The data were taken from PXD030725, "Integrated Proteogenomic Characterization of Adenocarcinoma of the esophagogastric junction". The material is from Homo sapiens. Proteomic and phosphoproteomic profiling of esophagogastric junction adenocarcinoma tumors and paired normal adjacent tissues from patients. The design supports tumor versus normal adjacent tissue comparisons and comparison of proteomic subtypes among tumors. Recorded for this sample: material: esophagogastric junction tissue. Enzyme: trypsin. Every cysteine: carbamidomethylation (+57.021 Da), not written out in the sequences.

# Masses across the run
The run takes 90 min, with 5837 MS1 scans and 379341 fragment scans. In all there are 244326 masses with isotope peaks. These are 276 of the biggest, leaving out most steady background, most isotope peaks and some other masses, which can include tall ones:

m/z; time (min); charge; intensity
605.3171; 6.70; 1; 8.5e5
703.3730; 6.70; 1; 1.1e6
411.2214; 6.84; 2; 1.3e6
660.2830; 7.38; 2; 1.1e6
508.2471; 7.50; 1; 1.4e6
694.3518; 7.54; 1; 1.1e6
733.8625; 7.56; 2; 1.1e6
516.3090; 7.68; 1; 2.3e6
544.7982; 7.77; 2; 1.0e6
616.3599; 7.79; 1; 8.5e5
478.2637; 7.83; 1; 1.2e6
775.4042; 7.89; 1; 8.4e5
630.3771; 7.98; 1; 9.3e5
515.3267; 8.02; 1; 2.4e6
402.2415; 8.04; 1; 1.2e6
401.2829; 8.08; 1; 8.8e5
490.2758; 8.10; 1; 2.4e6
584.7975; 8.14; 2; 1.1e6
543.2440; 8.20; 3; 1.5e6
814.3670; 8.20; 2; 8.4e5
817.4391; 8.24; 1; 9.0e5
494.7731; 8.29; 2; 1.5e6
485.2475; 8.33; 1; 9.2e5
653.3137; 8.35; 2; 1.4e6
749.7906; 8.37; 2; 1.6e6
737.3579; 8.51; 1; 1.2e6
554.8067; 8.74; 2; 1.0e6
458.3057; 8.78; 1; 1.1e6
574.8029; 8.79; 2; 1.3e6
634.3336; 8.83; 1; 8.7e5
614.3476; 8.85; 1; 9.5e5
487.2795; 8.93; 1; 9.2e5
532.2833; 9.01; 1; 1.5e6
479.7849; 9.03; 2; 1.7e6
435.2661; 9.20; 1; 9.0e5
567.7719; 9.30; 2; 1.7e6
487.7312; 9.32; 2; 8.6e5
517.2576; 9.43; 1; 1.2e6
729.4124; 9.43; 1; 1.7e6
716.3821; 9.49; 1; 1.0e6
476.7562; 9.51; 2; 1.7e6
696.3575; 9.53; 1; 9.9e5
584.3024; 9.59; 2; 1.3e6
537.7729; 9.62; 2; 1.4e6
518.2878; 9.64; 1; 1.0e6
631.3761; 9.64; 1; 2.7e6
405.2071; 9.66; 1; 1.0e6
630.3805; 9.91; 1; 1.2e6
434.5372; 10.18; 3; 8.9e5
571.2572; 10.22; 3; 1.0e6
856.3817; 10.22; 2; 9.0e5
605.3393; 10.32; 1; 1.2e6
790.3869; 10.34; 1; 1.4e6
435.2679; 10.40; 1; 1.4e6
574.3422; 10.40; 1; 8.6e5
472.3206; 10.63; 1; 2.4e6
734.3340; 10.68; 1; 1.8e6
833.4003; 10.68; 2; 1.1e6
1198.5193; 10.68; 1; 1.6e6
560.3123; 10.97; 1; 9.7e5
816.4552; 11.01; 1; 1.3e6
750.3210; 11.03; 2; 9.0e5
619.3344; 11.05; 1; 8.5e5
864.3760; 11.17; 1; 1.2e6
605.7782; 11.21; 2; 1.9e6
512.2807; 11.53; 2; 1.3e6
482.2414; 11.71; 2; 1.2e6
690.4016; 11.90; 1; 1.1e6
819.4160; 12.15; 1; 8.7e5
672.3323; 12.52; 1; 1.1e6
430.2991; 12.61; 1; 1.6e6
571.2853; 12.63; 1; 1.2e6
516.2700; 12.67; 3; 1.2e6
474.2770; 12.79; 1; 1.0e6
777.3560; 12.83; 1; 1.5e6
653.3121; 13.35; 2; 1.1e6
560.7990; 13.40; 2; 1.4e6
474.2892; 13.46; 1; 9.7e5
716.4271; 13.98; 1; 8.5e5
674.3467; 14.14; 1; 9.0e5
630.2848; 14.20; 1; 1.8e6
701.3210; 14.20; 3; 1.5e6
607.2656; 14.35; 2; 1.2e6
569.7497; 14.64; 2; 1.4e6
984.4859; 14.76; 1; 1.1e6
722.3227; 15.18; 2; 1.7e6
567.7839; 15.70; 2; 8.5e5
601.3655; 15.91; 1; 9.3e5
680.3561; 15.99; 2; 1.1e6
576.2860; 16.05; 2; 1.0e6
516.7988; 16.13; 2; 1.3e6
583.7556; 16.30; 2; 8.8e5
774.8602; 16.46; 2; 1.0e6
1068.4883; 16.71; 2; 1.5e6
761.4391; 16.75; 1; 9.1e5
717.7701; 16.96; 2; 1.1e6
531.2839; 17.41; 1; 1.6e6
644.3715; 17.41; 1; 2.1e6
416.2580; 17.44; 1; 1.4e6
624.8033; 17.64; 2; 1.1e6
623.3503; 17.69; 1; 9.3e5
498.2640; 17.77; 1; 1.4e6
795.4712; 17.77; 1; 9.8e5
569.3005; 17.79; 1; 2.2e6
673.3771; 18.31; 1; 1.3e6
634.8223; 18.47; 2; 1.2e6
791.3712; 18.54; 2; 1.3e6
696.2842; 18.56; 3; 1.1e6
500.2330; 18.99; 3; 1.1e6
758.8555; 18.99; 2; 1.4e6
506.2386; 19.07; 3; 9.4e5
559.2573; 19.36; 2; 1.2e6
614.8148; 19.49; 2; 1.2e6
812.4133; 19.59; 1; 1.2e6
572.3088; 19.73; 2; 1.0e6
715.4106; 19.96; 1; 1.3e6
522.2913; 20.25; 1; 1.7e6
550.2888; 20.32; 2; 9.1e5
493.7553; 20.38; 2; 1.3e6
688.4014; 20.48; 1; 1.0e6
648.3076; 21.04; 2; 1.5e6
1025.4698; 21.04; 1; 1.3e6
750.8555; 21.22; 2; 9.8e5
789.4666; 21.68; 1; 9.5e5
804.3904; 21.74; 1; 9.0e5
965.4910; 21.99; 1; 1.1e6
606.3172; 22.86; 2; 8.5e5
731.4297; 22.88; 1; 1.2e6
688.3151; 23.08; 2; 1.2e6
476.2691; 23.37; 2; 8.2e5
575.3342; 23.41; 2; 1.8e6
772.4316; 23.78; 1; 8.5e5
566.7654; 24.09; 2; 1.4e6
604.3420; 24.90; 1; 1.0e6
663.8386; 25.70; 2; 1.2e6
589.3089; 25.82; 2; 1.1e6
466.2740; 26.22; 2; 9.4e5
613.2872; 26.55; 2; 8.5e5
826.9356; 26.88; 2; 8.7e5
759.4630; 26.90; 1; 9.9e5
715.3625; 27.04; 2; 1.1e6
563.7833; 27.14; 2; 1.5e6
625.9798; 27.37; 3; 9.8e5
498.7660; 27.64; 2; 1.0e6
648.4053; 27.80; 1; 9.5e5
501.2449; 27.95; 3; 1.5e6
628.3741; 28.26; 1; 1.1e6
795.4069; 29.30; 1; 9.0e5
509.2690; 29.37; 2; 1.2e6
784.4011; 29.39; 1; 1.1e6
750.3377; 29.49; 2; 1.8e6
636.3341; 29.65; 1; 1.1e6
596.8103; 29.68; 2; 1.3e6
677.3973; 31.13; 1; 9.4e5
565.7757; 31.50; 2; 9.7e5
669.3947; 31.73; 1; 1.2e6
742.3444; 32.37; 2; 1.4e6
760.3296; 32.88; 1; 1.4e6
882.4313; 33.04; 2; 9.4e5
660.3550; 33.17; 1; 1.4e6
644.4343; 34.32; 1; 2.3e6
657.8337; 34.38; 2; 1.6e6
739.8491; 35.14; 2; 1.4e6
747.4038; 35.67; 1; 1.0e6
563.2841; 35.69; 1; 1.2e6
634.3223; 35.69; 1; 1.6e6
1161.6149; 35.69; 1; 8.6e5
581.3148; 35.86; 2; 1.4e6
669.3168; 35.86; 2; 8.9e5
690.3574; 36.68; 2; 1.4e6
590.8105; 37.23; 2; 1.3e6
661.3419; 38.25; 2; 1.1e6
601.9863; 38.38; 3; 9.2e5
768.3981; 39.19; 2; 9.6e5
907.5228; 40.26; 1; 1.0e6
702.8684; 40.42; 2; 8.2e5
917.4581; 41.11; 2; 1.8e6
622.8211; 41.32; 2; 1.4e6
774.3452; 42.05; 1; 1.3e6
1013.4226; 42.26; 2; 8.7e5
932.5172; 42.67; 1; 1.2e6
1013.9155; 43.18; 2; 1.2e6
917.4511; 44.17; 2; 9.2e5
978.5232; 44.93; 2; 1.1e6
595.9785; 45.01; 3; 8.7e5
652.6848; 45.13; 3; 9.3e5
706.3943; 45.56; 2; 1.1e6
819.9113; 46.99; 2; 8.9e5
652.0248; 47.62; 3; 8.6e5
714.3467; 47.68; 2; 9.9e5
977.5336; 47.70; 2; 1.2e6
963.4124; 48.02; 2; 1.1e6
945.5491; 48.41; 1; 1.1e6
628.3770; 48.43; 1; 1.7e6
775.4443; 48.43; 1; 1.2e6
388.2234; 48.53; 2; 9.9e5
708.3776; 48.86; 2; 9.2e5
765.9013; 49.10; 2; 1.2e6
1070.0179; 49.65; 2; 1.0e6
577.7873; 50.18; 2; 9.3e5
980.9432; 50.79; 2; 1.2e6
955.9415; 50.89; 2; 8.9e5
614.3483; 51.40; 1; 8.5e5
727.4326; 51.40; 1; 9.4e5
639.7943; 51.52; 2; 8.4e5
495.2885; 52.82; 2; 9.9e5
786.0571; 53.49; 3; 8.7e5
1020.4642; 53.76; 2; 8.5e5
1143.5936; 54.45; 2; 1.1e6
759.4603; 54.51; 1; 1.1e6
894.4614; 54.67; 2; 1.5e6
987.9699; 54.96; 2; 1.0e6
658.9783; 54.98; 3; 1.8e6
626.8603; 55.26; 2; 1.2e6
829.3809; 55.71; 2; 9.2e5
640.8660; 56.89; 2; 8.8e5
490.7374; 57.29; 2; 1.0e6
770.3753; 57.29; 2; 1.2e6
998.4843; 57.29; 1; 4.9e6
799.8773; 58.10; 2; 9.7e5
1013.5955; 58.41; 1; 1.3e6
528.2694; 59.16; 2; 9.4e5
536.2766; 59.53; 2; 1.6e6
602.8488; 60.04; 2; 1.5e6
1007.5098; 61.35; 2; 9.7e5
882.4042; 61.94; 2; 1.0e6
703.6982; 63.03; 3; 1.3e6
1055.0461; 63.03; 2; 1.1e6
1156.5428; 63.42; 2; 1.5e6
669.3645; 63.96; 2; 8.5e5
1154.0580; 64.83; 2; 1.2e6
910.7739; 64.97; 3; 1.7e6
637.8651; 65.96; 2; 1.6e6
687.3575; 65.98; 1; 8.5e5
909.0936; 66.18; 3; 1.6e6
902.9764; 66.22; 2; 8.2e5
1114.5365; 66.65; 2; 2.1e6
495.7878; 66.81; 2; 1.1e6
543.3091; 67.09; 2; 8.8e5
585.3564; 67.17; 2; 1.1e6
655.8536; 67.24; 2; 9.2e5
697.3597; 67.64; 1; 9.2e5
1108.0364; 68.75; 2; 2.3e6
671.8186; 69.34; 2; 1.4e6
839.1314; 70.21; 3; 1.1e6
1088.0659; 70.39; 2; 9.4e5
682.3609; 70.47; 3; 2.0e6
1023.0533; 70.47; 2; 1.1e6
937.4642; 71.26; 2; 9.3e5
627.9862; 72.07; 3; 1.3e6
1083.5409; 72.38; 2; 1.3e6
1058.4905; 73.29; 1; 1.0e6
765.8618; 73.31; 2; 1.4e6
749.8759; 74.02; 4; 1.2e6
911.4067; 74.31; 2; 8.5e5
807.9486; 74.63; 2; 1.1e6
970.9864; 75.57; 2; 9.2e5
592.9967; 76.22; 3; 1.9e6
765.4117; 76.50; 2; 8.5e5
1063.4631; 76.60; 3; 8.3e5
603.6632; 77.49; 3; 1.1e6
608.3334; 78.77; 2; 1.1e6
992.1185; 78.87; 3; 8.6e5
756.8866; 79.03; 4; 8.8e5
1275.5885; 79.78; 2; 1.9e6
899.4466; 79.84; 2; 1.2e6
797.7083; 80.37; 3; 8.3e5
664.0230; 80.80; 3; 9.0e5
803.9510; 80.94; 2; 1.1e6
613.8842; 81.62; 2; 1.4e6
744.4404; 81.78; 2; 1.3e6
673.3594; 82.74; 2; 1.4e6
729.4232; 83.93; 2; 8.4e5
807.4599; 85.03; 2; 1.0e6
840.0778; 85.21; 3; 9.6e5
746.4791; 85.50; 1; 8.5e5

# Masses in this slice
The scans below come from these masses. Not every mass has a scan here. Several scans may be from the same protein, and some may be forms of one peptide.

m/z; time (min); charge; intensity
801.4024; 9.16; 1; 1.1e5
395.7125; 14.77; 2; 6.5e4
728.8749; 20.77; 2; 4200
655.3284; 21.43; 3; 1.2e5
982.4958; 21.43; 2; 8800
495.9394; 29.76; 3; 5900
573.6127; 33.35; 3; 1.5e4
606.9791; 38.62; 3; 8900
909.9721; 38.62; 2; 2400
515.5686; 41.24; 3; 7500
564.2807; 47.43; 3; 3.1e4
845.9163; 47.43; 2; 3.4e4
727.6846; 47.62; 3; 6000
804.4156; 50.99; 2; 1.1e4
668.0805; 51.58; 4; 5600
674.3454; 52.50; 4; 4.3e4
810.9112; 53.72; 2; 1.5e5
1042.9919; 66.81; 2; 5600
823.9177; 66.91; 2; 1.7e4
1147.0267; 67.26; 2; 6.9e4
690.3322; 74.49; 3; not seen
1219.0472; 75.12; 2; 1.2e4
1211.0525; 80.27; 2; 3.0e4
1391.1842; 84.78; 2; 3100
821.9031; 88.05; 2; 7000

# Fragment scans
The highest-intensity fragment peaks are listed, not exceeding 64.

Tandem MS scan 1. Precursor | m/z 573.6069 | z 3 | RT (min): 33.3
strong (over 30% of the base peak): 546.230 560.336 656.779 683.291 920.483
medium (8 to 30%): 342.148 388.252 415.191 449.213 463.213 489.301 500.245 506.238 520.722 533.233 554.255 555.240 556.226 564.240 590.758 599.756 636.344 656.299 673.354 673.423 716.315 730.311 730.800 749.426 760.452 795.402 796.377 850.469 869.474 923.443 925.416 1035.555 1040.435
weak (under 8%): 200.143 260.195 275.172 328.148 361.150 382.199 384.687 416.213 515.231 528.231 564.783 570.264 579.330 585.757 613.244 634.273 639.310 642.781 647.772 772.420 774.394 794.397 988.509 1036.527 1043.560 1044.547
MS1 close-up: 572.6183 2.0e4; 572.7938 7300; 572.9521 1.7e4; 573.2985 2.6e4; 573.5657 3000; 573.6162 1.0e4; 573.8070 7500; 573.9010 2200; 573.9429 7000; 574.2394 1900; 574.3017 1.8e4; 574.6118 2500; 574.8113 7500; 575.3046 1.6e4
Ions assigned: y2 at 260.20, y7 at 794.40, y8 at 923.44, y9 at 1036.53, b3 at 415.19, b4 at 546.23, b5 at 683.29, b5++ at 342.15, b6 at 796.38, b7 at 925.42, b7++ at 463.21, b8 at 1040.44, b8++ at 520.72, b9++ at 564.24, b10++ at 599.76, b11++ at 656.78, b12++ at 730.31, b9-H2O++ at 555.24, b10-H2O++ at 590.76, b11-H2O++ at 647.77
Likeliest peptide: REEMHLEDSANFIK [almost certain, 99%]

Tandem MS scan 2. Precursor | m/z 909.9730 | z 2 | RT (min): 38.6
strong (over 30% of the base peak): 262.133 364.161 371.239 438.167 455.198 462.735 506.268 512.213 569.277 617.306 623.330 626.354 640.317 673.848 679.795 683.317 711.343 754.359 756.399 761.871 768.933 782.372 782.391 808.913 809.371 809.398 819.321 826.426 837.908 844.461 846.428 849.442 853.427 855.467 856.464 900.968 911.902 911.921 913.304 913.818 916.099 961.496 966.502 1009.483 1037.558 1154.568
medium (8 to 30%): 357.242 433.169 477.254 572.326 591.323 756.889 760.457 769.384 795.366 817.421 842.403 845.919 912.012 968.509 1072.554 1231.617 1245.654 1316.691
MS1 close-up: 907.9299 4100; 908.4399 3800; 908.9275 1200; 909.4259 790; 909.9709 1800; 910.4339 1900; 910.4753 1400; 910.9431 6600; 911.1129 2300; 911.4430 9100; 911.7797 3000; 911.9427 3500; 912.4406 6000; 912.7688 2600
Ions assigned: y3 at 364.16, y4 at 477.25, y5 at 640.32, y6 at 711.34, y7 at 782.39, y9 at 966.50, y15++ at 817.42, y16++ at 845.92, b6 at 617.31, b7 at 754.36, b8 at 853.43, b9++ at 462.74, b10 at 1037.56, y15-NH3++ at 808.91, p-H2O++ at 900.97
Likeliest peptide: KGVTACHVALAAYLCGK [almost certain, 99%]

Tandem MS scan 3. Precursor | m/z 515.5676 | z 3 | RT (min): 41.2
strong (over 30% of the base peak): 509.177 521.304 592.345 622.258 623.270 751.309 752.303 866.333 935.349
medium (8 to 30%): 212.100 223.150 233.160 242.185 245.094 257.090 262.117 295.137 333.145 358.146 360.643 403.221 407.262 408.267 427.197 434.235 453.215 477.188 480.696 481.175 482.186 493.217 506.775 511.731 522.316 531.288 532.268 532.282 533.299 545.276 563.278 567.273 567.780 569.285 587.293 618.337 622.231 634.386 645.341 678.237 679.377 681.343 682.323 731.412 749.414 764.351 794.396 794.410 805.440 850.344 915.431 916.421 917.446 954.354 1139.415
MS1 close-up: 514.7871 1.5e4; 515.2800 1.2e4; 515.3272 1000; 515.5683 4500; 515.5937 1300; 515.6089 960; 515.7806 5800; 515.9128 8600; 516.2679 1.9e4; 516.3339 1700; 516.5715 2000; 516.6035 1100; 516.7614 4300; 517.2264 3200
Against scan 1, this peptide measures about 174.12 Da lighter. Recurring here: scan 1's y7. Moved by the same mass, divided by the ion's charge: that scan's b5 to 509.18 (b4 here), b6 to 622.26 (b5 here), b7 to 751.31 (b6 here), b8 to 866.33 (b7 here), b9++ to 477.19 (b8++ here).
Ions assigned: y3 at 407.26, y4 at 521.30, y5 at 592.35, y6 at 679.38, y7 at 794.41, y10++ at 587.29, b4 at 509.18, b5 at 622.26, b6 at 751.31, b7 at 866.33, b8++ at 477.19, y2-H2O at 242.19, y8-H2O++ at 453.22, b8-H2O at 935.35, internal-NF at 262.12
Likeliest peptide: [Glu->pyro-Glu]-EEMHLEDSANFIK [more likely than not, 70%]; or something unlisted [less likely, 30%]

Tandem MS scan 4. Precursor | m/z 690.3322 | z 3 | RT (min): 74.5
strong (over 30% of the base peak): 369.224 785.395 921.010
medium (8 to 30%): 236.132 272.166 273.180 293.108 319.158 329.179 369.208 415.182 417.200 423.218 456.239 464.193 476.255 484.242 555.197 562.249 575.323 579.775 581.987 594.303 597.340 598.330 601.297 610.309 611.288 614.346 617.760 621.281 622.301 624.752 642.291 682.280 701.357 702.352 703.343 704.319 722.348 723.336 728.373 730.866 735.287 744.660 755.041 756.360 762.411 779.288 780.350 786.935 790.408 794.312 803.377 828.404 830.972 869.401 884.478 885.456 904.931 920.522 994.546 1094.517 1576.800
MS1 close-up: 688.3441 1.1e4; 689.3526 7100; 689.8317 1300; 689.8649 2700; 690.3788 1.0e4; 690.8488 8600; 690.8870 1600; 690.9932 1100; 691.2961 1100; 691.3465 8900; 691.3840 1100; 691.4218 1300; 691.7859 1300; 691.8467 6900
Ions assigned: y3 at 369.22, y4 at 484.24, y5 at 597.34, y6 at 728.37, y7 at 785.40, y8 at 884.48, b2 at 293.11, b5 at 621.28, b6 at 722.35, b7 at 869.40, b6-H2O at 704.32, internal-TNL at 329.18, internal-FVGC at 464.19
Likeliest peptide: YETNLTFVGCVGMLDPPR [almost certain, 99%]

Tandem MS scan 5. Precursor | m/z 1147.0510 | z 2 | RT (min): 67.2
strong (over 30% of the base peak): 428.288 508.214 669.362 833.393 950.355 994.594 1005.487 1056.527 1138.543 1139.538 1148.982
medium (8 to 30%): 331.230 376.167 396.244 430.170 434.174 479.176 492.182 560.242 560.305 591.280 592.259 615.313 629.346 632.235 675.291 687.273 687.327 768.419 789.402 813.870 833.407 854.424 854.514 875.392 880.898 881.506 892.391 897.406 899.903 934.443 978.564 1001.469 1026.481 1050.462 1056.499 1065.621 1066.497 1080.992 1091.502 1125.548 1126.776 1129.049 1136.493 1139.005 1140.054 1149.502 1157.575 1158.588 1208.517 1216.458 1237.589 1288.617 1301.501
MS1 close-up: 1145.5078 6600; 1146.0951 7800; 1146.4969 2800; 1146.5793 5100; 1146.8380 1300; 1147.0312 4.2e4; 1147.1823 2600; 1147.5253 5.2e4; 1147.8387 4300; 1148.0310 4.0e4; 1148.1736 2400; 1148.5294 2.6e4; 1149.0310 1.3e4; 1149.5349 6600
Ions assigned: y3 at 331.23, y4 at 428.29, y11 at 1056.53, y12 at 1157.58, y13 at 1288.62, y20++ at 1026.48, b5 at 591.28, b7 at 833.41, b8 at 934.44, b9 at 1005.49, b11 at 1237.59, p-NH3++ at 1138.54, internal-SFDE at 479.18
Likeliest peptide: LQSFDEITAMTGDGVNDAPALK [highly likely, 85%]; or something unlisted [less likely, 15%]

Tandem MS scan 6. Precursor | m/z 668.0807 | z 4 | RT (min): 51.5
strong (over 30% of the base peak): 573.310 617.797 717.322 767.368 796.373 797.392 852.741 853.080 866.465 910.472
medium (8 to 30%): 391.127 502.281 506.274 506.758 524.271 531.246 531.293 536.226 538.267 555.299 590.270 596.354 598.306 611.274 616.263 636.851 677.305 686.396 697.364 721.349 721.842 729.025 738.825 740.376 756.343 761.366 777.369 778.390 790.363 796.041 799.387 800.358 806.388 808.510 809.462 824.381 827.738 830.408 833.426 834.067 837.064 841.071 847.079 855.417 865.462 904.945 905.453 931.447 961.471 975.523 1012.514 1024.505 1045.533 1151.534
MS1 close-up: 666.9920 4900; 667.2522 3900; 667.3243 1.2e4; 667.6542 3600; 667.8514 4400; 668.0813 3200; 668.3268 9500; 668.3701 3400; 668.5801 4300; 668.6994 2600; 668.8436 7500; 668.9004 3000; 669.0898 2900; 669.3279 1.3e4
Ions assigned: y4 at 506.27, y6 at 740.38, y7 at 797.39, y8 at 910.47, y9++ at 524.27, y13++ at 756.34, y15++ at 855.42, y16++ at 904.95, y21+++ at 796.04, y23+++ at 852.74, y21+++ M+1 at 796.37, y23+++ M+1 at 853.08, y16++ M+1 at 905.45
Likeliest peptide: LGISN[Deamidated]HTHVVVYDGEHLGSFYAPR [about even, 50%]; or LGISNHTHVVVYDGEHLGSFYAPR isolated at M+1 [less likely, 30%]; or something unlisted [less likely, 20%]
The 1 Da shift has two readings: isotope or deamidation.

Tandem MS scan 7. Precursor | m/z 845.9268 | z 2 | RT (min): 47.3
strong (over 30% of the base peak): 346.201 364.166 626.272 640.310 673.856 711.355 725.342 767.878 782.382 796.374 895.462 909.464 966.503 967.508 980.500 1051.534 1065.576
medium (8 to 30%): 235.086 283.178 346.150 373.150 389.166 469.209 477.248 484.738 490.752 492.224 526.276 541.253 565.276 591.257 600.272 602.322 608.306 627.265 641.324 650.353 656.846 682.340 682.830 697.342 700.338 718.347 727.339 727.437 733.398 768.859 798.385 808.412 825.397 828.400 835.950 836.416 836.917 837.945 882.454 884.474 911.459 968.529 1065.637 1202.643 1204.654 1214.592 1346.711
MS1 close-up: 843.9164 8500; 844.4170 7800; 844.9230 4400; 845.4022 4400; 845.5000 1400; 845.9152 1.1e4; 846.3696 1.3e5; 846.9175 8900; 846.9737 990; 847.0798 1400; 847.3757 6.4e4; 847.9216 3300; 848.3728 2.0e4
Compared with scan 2, the neutral mass is about 128.09 Da lighter. Recurring here: that scan's y3, y4, y5, y6, y7 and y9. Shifted by that mass: that scan's b7 to 626.27 (b6 here), b8 to 725.34 (b7 here), b10 to 909.46 (b9 here).
Ions assigned: y3 at 364.17, y4 at 477.25, y5 at 640.31, y6 at 711.36, y7 at 782.38, y8 at 895.46, y9 at 966.50, y10 at 1065.58, y11 at 1202.64, y14++ at 767.88, b6 at 626.27, b7 at 725.34, b8 at 796.37, b9 at 909.46, b10 at 980.50, b10++ at 490.75, b11 at 1051.53, b11++ at 526.28, b12 at 1214.59, y15-H2O++ at 808.41, a7 at 697.34, p-H2O++ at 836.92, y9 M+1 at 967.51
Likeliest peptide: GVTACHVALAAYLCGK [almost certain, 99%]

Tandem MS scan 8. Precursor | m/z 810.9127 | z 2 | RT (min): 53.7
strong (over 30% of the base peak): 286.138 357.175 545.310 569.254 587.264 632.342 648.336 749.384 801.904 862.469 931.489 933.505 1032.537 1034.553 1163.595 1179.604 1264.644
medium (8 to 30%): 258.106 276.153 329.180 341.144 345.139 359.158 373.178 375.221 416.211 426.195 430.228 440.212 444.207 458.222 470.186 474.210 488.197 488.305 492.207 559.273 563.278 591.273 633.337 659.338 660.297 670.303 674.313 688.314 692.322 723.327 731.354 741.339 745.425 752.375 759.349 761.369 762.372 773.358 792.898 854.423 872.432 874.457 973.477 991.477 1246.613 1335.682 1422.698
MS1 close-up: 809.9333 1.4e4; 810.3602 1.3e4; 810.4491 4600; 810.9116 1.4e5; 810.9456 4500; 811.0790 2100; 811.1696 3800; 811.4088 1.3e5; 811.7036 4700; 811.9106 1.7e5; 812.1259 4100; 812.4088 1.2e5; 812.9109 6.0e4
Ions assigned: y2 at 276.15, y3 at 375.22, y4 at 488.31, y5 at 648.34, y6 at 749.38, y7 at 862.47, y8 at 933.51, y9 at 1034.55, y10 at 1163.60, y11 at 1264.64, y12 at 1335.68, y14++ at 761.37, b3 at 286.14, b4 at 357.18, b5 at 458.22, b6 at 587.26, b7 at 688.31, b8 at 759.35, b9 at 872.43, b10 at 973.48, b12 at 1246.61, y12-H2O++ at 659.34, y14-H2O++ at 752.38, b5-H2O at 440.21, b6-H2O at 569.25, b7-H2O at 670.30, b8-H2O at 741.34, b9-H2O at 854.42, a4 at 329.18, a5 at 430.23, a6 at 559.27, a8 at 731.35, p-H2O++ at 801.90, internal-GEA at 258.11, internal-GEAT at 359.16
Likeliest peptide: VGEATETALTCLVEK [almost certain, 99%]
Probable co-eluting peptide: VTNGAFTGEISPGMIK (2+, m/z 811.41): y5 at 545.31, y6 at 632.34, y7 at 745.43, y9 at 931.49, y10 at 1032.54, y11 at 1179.60

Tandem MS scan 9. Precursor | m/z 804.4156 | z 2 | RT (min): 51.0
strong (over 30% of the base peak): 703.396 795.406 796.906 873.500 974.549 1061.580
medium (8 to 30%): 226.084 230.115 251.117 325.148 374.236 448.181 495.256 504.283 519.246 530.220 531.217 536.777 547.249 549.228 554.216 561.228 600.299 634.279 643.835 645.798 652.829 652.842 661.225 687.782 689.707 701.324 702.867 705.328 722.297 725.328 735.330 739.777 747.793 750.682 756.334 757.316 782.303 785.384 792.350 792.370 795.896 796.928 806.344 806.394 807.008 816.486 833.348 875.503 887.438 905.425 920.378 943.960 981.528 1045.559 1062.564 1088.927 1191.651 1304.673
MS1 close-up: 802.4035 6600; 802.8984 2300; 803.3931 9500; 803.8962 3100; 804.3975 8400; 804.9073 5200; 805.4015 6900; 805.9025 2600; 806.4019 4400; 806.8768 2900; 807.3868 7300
Ions assigned: y3 at 374.24, y6 at 703.40, y7 at 816.49, y8 at 873.50, y9 at 974.55, y10 at 1061.58, y12 at 1304.67, y12++ at 652.84, b5 at 547.25, b6 at 634.28, b7 at 735.33, b8 at 792.35, b9 at 905.43, y12-H2O++ at 643.84, b5-NH3 at 530.22, p-H2O++ at 795.41, p-NH3++ at 795.90
Likeliest peptide: FGVNESTGLSLEQVK [almost certain, 99%]

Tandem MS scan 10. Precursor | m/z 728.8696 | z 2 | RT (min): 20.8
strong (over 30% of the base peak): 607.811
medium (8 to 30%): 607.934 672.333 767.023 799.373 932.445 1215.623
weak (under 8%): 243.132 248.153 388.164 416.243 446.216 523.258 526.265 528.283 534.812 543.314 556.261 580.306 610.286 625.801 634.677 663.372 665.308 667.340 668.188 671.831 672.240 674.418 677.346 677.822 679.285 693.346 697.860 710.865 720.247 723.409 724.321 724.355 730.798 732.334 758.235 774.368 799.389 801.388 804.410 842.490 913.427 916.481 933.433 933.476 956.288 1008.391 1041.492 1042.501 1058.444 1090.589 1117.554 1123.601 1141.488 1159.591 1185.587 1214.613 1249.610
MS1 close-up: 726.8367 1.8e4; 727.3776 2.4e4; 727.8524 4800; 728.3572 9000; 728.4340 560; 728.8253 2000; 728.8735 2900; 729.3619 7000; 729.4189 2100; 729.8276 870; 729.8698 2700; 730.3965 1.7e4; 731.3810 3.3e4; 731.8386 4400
Ions assigned: y2 at 248.15, y4 at 416.24, y8 at 932.45, y10 at 1117.55, y11 at 1214.61, y11++ at 607.81, y12++ at 672.33, b2 at 243.13, b8 at 913.43, b9 at 1041.49, internal-CVQ at 388.16, b9 M+1 at 1042.50
Likeliest peptide: LEPGKECVQPATK [almost certain, 99%]

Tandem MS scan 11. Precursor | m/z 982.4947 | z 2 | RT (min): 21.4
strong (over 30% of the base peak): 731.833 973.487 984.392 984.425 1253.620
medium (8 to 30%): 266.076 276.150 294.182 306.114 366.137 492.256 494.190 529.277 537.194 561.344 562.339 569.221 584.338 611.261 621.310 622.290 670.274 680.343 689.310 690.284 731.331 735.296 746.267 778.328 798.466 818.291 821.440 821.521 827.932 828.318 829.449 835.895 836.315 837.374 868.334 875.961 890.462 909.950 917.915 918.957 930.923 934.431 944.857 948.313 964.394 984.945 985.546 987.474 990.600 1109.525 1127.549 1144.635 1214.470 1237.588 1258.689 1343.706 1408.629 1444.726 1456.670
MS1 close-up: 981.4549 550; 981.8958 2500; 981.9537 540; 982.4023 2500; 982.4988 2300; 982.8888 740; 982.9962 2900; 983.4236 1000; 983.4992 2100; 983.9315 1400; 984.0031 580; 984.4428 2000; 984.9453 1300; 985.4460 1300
Ions assigned: y2 at 294.18, y5 at 561.34, y12 at 1343.71, y13 at 1444.73, b6 at 621.31, b8 at 837.37, b9 at 934.43, b16++ at 835.90, b3-H2O at 306.11, p-H2O++ at 973.49
Likeliest peptide: EGHPVTSEPSRPEPAVFK [highly likely, 90%]

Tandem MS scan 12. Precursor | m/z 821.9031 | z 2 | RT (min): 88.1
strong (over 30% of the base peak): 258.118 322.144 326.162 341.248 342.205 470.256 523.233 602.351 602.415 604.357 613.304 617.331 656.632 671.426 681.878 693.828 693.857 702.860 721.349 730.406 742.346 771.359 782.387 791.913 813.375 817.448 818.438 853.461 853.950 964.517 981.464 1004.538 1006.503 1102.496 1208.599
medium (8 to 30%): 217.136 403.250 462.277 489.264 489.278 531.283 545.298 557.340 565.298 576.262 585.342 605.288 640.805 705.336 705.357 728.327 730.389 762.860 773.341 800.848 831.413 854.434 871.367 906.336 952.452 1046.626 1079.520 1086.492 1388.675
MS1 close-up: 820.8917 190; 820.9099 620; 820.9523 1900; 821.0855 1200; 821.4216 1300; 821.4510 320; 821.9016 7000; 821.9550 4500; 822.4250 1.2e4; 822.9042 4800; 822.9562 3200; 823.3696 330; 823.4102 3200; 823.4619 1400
Ions assigned: y3 at 322.14, b3 at 342.21, b4 at 489.26, b5 at 602.35, b6 at 730.41, b7 at 817.45, b8 at 964.52, b9 at 1079.52, b10 at 1208.60
Likeliest peptide: IVEFLQSFDEITAM [almost certain, 99%]

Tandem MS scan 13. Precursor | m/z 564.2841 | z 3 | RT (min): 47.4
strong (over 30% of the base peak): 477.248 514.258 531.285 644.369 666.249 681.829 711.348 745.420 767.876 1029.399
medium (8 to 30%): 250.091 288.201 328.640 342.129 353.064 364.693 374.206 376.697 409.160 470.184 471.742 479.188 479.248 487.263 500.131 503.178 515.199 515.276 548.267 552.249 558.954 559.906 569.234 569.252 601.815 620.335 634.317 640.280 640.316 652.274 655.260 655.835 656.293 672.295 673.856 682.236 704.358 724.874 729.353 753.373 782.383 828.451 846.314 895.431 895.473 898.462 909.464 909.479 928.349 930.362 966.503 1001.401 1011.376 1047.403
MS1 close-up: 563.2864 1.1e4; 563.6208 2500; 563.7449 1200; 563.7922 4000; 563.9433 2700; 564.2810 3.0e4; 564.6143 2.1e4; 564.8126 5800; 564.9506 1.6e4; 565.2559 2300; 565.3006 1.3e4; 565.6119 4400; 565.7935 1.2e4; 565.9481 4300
The same neutral mass as scan 7, in a different charge state and at about the same time. Recurring here: scan 7's b9, y4, y5, y6, y7, y8, y9 and y14++.
Ions assigned: y4 at 477.25, y5 at 640.32, y6 at 711.35, y7 at 782.38, y8 at 895.47, y9 at 966.50, y11++ at 601.82, y12++ at 681.83, y14++ at 767.88, b9 at 909.46, internal-TACH at 470.18
Likeliest peptide: GVTACHVALAAYLCGK [almost certain, 99%]

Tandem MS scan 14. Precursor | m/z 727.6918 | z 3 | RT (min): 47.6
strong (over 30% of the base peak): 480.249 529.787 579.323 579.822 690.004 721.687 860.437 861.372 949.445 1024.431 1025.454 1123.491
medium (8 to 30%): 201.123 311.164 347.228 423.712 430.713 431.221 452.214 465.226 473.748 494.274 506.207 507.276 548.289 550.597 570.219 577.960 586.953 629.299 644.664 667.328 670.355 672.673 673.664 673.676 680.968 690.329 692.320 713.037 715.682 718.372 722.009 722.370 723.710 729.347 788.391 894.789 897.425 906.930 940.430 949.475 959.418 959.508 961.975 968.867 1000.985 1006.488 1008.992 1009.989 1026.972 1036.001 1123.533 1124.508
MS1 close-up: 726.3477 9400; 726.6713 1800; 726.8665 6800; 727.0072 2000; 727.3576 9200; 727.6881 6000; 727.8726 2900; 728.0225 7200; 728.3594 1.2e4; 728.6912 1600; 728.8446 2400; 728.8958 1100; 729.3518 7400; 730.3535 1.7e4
Ions assigned: y8 at 861.37, y9 at 1024.43, y10 at 1123.49, y17++ at 949.45, y19+++ at 690.00, b8 at 860.44, b9 at 959.51, b9++ at 480.25, b10++ at 529.79, b11++ at 579.32, b13++ at 718.37, y16-NH3++ at 897.43, y17-H2O++ at 940.43, p-H2O+++ at 721.69, p-NH3+++ at 722.01, b11++ M+1 at 579.82
Likeliest peptide: LGISNHTHVVVYDGEHLGSF [highly likely, 90%]

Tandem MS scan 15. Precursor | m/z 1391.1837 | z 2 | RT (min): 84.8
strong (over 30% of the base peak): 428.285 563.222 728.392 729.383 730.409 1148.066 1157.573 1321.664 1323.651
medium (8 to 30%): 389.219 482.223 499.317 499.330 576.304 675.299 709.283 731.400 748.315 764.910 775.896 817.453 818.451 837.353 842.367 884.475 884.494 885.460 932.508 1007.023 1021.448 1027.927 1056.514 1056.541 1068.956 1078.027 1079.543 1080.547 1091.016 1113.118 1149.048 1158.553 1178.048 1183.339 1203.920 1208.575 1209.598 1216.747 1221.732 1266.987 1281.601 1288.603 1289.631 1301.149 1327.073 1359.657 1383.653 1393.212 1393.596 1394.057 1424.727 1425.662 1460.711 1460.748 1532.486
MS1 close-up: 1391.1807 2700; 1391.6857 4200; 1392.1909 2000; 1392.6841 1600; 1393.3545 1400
Compared with scan 5, this peptide measures about 488.27 Da heavier. Recurring here: scan 5's y4, y11, y12 and y13. Moved by the same mass: scan 5's b5 to 1079.54 (b9 here), b7 to 1321.66 (b11 here).
Ions assigned: y4 at 428.29, y5 at 499.32, y7 at 728.39, y9 at 884.48, y11 at 1056.54, y12 at 1157.57, y13 at 1288.60, y14 at 1359.66, y15 at 1460.71, b6 at 730.41, b7 at 817.45, b9 at 1079.54, b10 at 1208.58, b11 at 1321.66, internal-FLQ at 389.22, b7 M+1 at 818.45, b9 M+1 at 1080.55
Likeliest peptide: IVEFLQSFDEITAMTGDGVNDAPALK [almost certain, 99%]

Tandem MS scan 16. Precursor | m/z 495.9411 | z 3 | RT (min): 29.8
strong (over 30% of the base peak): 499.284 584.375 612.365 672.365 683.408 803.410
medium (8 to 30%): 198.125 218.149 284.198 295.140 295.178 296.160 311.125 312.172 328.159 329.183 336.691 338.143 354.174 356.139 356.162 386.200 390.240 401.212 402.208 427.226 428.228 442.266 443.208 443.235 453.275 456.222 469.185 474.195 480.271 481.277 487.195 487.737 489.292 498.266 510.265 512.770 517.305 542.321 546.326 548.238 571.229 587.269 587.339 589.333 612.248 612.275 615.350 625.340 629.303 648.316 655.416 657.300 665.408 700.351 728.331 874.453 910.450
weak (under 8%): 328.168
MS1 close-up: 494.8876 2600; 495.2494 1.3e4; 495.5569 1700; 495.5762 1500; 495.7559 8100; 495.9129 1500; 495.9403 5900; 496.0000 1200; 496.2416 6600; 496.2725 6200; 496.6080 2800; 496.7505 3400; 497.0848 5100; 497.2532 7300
Ions assigned: y2 at 218.15, y6 at 546.33, y7 at 615.35, y8 at 672.37, y8++ at 336.69, y9 at 803.41, y9++ at 402.21, y10 at 874.45, b3 at 329.18, b4 at 442.27, b5 at 499.28, b6 at 612.37, b7 at 683.41, y8-NH3++ at 328.17, b5-H2O at 481.28, b7-H2O at 665.41, b9-H2O++ at 427.23, a6 at 584.38, a7 at 655.42, internal-IGI at 284.20
Likeliest peptide: KAEIGIAMGS[Dehydrated]GTAVAK [highly likely, 85%]; or something unlisted [less likely, 15%]

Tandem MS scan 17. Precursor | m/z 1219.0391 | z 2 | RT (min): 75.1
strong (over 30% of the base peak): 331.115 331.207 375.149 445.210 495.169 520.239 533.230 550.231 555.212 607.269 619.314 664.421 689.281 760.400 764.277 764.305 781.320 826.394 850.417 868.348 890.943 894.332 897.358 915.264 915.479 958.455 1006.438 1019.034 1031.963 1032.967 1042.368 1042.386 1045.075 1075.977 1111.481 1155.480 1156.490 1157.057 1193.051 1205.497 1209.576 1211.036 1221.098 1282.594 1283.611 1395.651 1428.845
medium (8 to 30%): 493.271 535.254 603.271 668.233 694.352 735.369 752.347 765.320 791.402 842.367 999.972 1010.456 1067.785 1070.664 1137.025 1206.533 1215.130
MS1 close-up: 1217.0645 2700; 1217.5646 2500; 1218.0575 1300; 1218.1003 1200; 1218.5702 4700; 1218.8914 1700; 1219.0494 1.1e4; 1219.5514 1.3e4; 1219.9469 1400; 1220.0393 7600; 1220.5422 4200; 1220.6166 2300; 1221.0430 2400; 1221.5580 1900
Ions assigned: y3 at 331.21, y6 at 694.35, y12 at 1282.59, y18++ at 1031.96, b4 at 375.15, b7 at 764.31, b9 at 1042.39, b10 at 1155.48, b10 M+1 at 1156.49
Likeliest peptide: DTASPYEMM[Oxidation]LPSEAGFAEYVGR [about even, 60%]; or DTASPYEM[Oxidation]MLPSEAGFAEYVGR [less likely, 30%]
Localization is not certain.

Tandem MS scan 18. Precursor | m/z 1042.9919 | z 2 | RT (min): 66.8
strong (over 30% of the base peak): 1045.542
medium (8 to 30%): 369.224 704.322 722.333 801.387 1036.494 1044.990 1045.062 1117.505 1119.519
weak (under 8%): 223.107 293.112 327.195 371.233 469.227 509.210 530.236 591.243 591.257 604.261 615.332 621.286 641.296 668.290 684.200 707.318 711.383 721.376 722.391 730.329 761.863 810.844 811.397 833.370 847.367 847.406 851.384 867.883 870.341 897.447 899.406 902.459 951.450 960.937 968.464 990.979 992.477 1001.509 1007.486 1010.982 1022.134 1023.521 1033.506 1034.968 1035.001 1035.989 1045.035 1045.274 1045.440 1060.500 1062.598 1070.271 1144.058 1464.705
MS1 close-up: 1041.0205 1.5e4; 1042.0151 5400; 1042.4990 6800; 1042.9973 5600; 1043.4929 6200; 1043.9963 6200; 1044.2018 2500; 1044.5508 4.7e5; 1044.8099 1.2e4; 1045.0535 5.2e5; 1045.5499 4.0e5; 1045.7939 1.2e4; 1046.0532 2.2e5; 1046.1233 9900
Compared with scan 4, this peptide measures about 15.99 Da heavier. Recurring here: scan 4's b2, b5, b6 and y3. Shifted by that mass: that scan's y7 to 801.39.
Ions assigned: y3 at 369.22, y7 at 801.39, y9 at 1060.50, y10 at 1117.51, y13 at 1464.71, b2 at 293.11, b5 at 621.29, b6 at 722.33, b8 at 968.46, b5-NH3 at 604.26, b6-H2O at 704.32, b7-H2O at 851.38, b8-NH3 at 951.45, b9-H2O at 1007.49
Likeliest peptide: YETNLTFVGCVGM[Oxidation]LDPPR [highly likely, 90%]

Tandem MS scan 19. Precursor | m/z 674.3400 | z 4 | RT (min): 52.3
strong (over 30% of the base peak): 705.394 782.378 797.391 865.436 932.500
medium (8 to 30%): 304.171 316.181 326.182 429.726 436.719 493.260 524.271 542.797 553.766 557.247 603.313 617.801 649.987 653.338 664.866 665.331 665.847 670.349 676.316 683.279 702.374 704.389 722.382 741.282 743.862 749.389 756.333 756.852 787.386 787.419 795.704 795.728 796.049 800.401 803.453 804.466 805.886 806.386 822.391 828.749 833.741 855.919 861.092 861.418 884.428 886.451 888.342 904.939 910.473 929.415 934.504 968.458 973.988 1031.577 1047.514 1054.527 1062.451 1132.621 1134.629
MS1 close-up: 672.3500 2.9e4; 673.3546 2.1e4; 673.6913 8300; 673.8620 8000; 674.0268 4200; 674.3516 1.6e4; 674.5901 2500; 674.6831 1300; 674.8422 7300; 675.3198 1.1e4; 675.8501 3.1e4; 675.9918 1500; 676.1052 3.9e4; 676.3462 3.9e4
Ions assigned: y5 at 653.34, y7 at 797.39, y8 at 910.47, y9++ at 524.27, y14++ at 805.89, y16++ at 904.94, b7 at 749.39, b8 at 886.45, b9++ at 493.26, b10++ at 542.80, y3-NH3 at 326.18, b16-NH3++ at 884.43, y14++ M+1 at 806.39
Likeliest peptide: [Delta:H(2)C(2)]-LGISNHTHVVVYDGEHLGSFYAPR [less likely, 35%]; or something unlisted [more likely than not, 65%]

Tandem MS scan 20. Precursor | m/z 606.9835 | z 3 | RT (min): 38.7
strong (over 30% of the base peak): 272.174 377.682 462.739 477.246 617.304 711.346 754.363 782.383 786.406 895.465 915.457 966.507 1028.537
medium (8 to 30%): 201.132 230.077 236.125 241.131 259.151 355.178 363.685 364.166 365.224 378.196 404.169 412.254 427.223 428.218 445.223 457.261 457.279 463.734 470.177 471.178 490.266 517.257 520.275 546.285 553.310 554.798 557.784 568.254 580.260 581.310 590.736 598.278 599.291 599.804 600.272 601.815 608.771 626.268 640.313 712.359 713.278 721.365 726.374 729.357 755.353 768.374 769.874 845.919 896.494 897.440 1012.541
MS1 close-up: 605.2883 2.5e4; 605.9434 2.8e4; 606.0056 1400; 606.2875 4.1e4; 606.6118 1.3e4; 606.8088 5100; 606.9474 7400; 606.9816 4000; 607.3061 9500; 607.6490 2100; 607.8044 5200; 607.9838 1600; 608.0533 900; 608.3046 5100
Same neutral mass as scan 2, in a different charge state and at about the same time. The peaks in common include scan 2's b9++, y3, y4, y5, y6, y7, y9 and y16++.
Ions assigned: y3 at 364.17, y4 at 477.25, y5 at 640.31, y6 at 711.35, y7 at 782.38, y8 at 895.47, y9 at 966.51, y11++ at 601.82, y16++ at 845.92, b5 at 457.28, b6 at 617.30, b7 at 754.36, b7++ at 377.68, b8++ at 427.22, b9++ at 462.74, b11++ at 554.80, b6-H2O at 599.29, b6-NH3 at 600.27, b11-NH3++ at 546.29, b12-H2O++ at 581.31, a7 at 726.37, internal-TACH at 470.18
Likeliest peptide: KGVTACHVALAAYLCGK [almost certain, 99%]

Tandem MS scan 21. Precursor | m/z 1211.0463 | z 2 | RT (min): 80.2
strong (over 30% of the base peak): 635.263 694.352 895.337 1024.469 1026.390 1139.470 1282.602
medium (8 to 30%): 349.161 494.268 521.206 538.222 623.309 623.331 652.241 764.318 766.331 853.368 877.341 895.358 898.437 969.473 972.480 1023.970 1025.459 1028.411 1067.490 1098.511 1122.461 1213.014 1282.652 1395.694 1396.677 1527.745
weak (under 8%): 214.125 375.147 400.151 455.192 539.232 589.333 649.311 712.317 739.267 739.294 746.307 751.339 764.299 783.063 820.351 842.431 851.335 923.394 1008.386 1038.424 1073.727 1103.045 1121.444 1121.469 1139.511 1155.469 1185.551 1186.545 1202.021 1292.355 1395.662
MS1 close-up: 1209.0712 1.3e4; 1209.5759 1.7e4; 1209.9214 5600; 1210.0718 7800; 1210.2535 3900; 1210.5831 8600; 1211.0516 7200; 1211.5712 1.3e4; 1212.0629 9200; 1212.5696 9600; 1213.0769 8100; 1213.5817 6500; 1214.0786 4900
Ions assigned: y4 at 494.27, y5 at 623.31, y6 at 694.35, y8 at 898.44, y9 at 969.47, y10 at 1098.51, y11 at 1185.55, y12 at 1282.60, y13 at 1395.69, y18++ at 1023.97, y19++ at 1067.49, b4 at 375.15, b6 at 635.26, b7 at 764.32, b8 at 895.36, b9 at 1026.39, b10 at 1139.47, b7-H2O at 746.31, b8-H2O at 877.34, b9-H2O at 1008.39, b10-H2O at 1121.47, p-H2O++ at 1202.02, internal-PYEM at 521.21, internal-PYEMM at 652.24, y18++ M+1 at 1024.47, y11 M+1 at 1186.55
Likeliest peptide: DTASPYEMMLPSEAGFAEYVGR [almost certain, 99%]

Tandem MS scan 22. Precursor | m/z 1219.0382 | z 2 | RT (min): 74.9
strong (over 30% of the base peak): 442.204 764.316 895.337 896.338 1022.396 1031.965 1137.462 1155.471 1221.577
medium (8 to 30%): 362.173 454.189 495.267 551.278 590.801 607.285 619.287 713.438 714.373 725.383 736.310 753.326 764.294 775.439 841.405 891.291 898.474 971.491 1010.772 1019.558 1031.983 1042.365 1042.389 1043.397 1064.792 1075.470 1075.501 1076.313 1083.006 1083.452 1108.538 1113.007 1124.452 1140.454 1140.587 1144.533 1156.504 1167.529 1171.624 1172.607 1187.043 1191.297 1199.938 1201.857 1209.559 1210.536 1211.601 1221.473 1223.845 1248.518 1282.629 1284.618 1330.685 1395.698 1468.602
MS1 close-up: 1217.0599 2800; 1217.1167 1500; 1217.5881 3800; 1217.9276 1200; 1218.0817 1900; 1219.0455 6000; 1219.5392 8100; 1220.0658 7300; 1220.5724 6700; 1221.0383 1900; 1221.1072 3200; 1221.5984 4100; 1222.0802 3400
Relative to scan 21, the neutral mass is about 15.98 Da heavier. Recurring here: scan 21's b7, y12 and y13. Moved by the same mass, divided by the ion's charge: that scan's b9 to 1042.39, b10 to 1155.47, y18++ to 1031.97, y19++ to 1075.47.
Ions assigned: y7 at 841.41, y12 at 1282.63, y13 at 1395.70, y18++ at 1031.97, y19++ at 1075.47, b7 at 764.32, b8 at 895.34, b9 at 1042.39, b10 at 1155.47, b13 at 1468.60, y11-H2O at 1167.53, b5-H2O at 454.19, b10-H2O at 1137.46, p-CH4SO++ at 1187.04, p-NH3++ at 1210.54, b9 M+1 at 1043.40
Likeliest peptide: DTASPYEMM[Oxidation]LPSEAGFAEYVGR [more likely than not, 70%]; or DTASPYEM[Oxidation]MLPSEAGFAEYVGR [less likely, 15%]
Localization is not certain.

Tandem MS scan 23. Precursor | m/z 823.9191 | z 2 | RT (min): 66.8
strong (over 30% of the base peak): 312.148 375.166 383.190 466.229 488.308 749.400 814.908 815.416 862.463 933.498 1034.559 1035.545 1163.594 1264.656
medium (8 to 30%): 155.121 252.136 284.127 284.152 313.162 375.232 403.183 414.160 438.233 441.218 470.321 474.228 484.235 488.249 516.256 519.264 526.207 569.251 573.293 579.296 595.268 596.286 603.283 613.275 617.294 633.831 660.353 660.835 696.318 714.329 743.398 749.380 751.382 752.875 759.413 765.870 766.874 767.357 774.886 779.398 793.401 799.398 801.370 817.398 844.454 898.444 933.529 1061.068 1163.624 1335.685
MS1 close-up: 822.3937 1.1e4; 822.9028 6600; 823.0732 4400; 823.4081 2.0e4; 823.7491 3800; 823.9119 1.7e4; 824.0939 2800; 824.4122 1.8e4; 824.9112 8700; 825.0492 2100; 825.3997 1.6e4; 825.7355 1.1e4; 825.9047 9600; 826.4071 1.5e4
Relative to scan 8, this peptide measures about 26.01 Da heavier. Recurring here: scan 8's y4, y6, y7, y8, y9, y10, y11 and y12. Moved by the same mass: that scan's b3 to 312.15, b4 to 383.19, b5 to 484.24, b6 to 613.28, b7 to 714.33.
Ions assigned: y4 at 488.31, y6 at 749.38, y7 at 862.46, y8 at 933.50, y9 at 1034.56, y10 at 1163.59, y11 at 1264.66, y12 at 1335.69, b3 at 312.15, b4 at 383.19, b5 at 484.24, b6 at 613.28, b7 at 714.33, b9 at 898.44, y7-H2O at 844.45, y10-H2O++ at 573.29, y14-NH3++ at 752.88, b5-H2O at 466.23, b6-H2O at 595.27, b7-H2O at 696.32, b8-H2O at 767.36, a2 at 155.12, p-H2O++ at 814.91, p-NH3++ at 815.42, internal-LTC at 375.17, internal-LTCL at 488.25
Likeliest peptide: [Delta:H(2)C(2)]-VGEATETALTCLVEK [highly likely, 90%]

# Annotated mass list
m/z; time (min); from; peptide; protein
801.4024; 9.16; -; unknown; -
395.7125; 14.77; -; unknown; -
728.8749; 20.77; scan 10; LEPGKECVQPATK; ATP2A2
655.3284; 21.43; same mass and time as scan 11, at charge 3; EGHPVTSEPSRPEPAVFK; TST
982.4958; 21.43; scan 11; EGHPVTSEPSRPEPAVFK; TST
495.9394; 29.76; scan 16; KAEIGIAMGS[Dehydrated]GTAVAK; ATP2A2 (or a close relative)
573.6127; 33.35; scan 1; REEMHLEDSANFIK; ATP2A2
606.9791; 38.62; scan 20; KGVTACHVALAAYLCGK; TST
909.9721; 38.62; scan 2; KGVTACHVALAAYLCGK; TST
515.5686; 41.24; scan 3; [Glu->pyro-Glu]-EEMHLEDSANFIK (uncertain); ATP2A2, if the peptide is right
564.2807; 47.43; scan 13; GVTACHVALAAYLCGK; TST
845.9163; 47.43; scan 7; GVTACHVALAAYLCGK; TST
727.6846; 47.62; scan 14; LGISNHTHVVVYDGEHLGSF; TST
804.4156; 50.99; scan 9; FGVNESTGLSLEQVK; ATP2A2
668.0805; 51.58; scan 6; LGISN[Deamidated]HTHVVVYDGEHLGSFYAPR (uncertain); TST, if the peptide is right
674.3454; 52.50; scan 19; [Delta:H(2)C(2)]-LGISNHTHVVVYDGEHLGSFYAPR (only a guess); TST, if the peptide is right
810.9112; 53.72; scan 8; VGEATETALTCLVEK; ATP2A2 (or a close relative)
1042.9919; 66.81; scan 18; YETNLTFVGCVGM[Oxidation]LDPPR; ATP2A2
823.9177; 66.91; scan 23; [Delta:H(2)C(2)]-VGEATETALTCLVEK; ATP2A2 (or a close relative)
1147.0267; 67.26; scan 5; LQSFDEITAMTGDGVNDAPALK; ATP2A2
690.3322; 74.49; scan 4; YETNLTFVGCVGMLDPPR; ATP2A2
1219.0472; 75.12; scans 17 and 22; DTASPYEMM[Oxidation]LPSEAGFAEYVGR (site uncertain); TST
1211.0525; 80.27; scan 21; DTASPYEMMLPSEAGFAEYVGR; TST
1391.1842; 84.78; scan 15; IVEFLQSFDEITAMTGDGVNDAPALK; ATP2A2
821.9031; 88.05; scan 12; IVEFLQSFDEITAM; ATP2A2

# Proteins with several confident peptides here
- Scans 1, 4, 5, 8, 9, 10, 12, 15, 16, 18 and 23: 9 peptides of Sarcoplasmic/endoplasmic reticulum calcium ATPase 2 (ATP2A2, P16615). These scans cover residues 16-30, 437-451, 572-603, 686-727 and 991-1003 of its 1042 residues. 2 of the peptides could also come from a close relative. Scan 3 may belong here too.
- Scans 2, 7, 11, 13, 14, 17, 20, 21 and 22: 5 peptides of Thiosulfate sulfurtransferase (TST, Q16762). These scans cover residues 66-107, 137-154 and 250-266 of its 297 residues. Scans 6 and 19 may belong here too.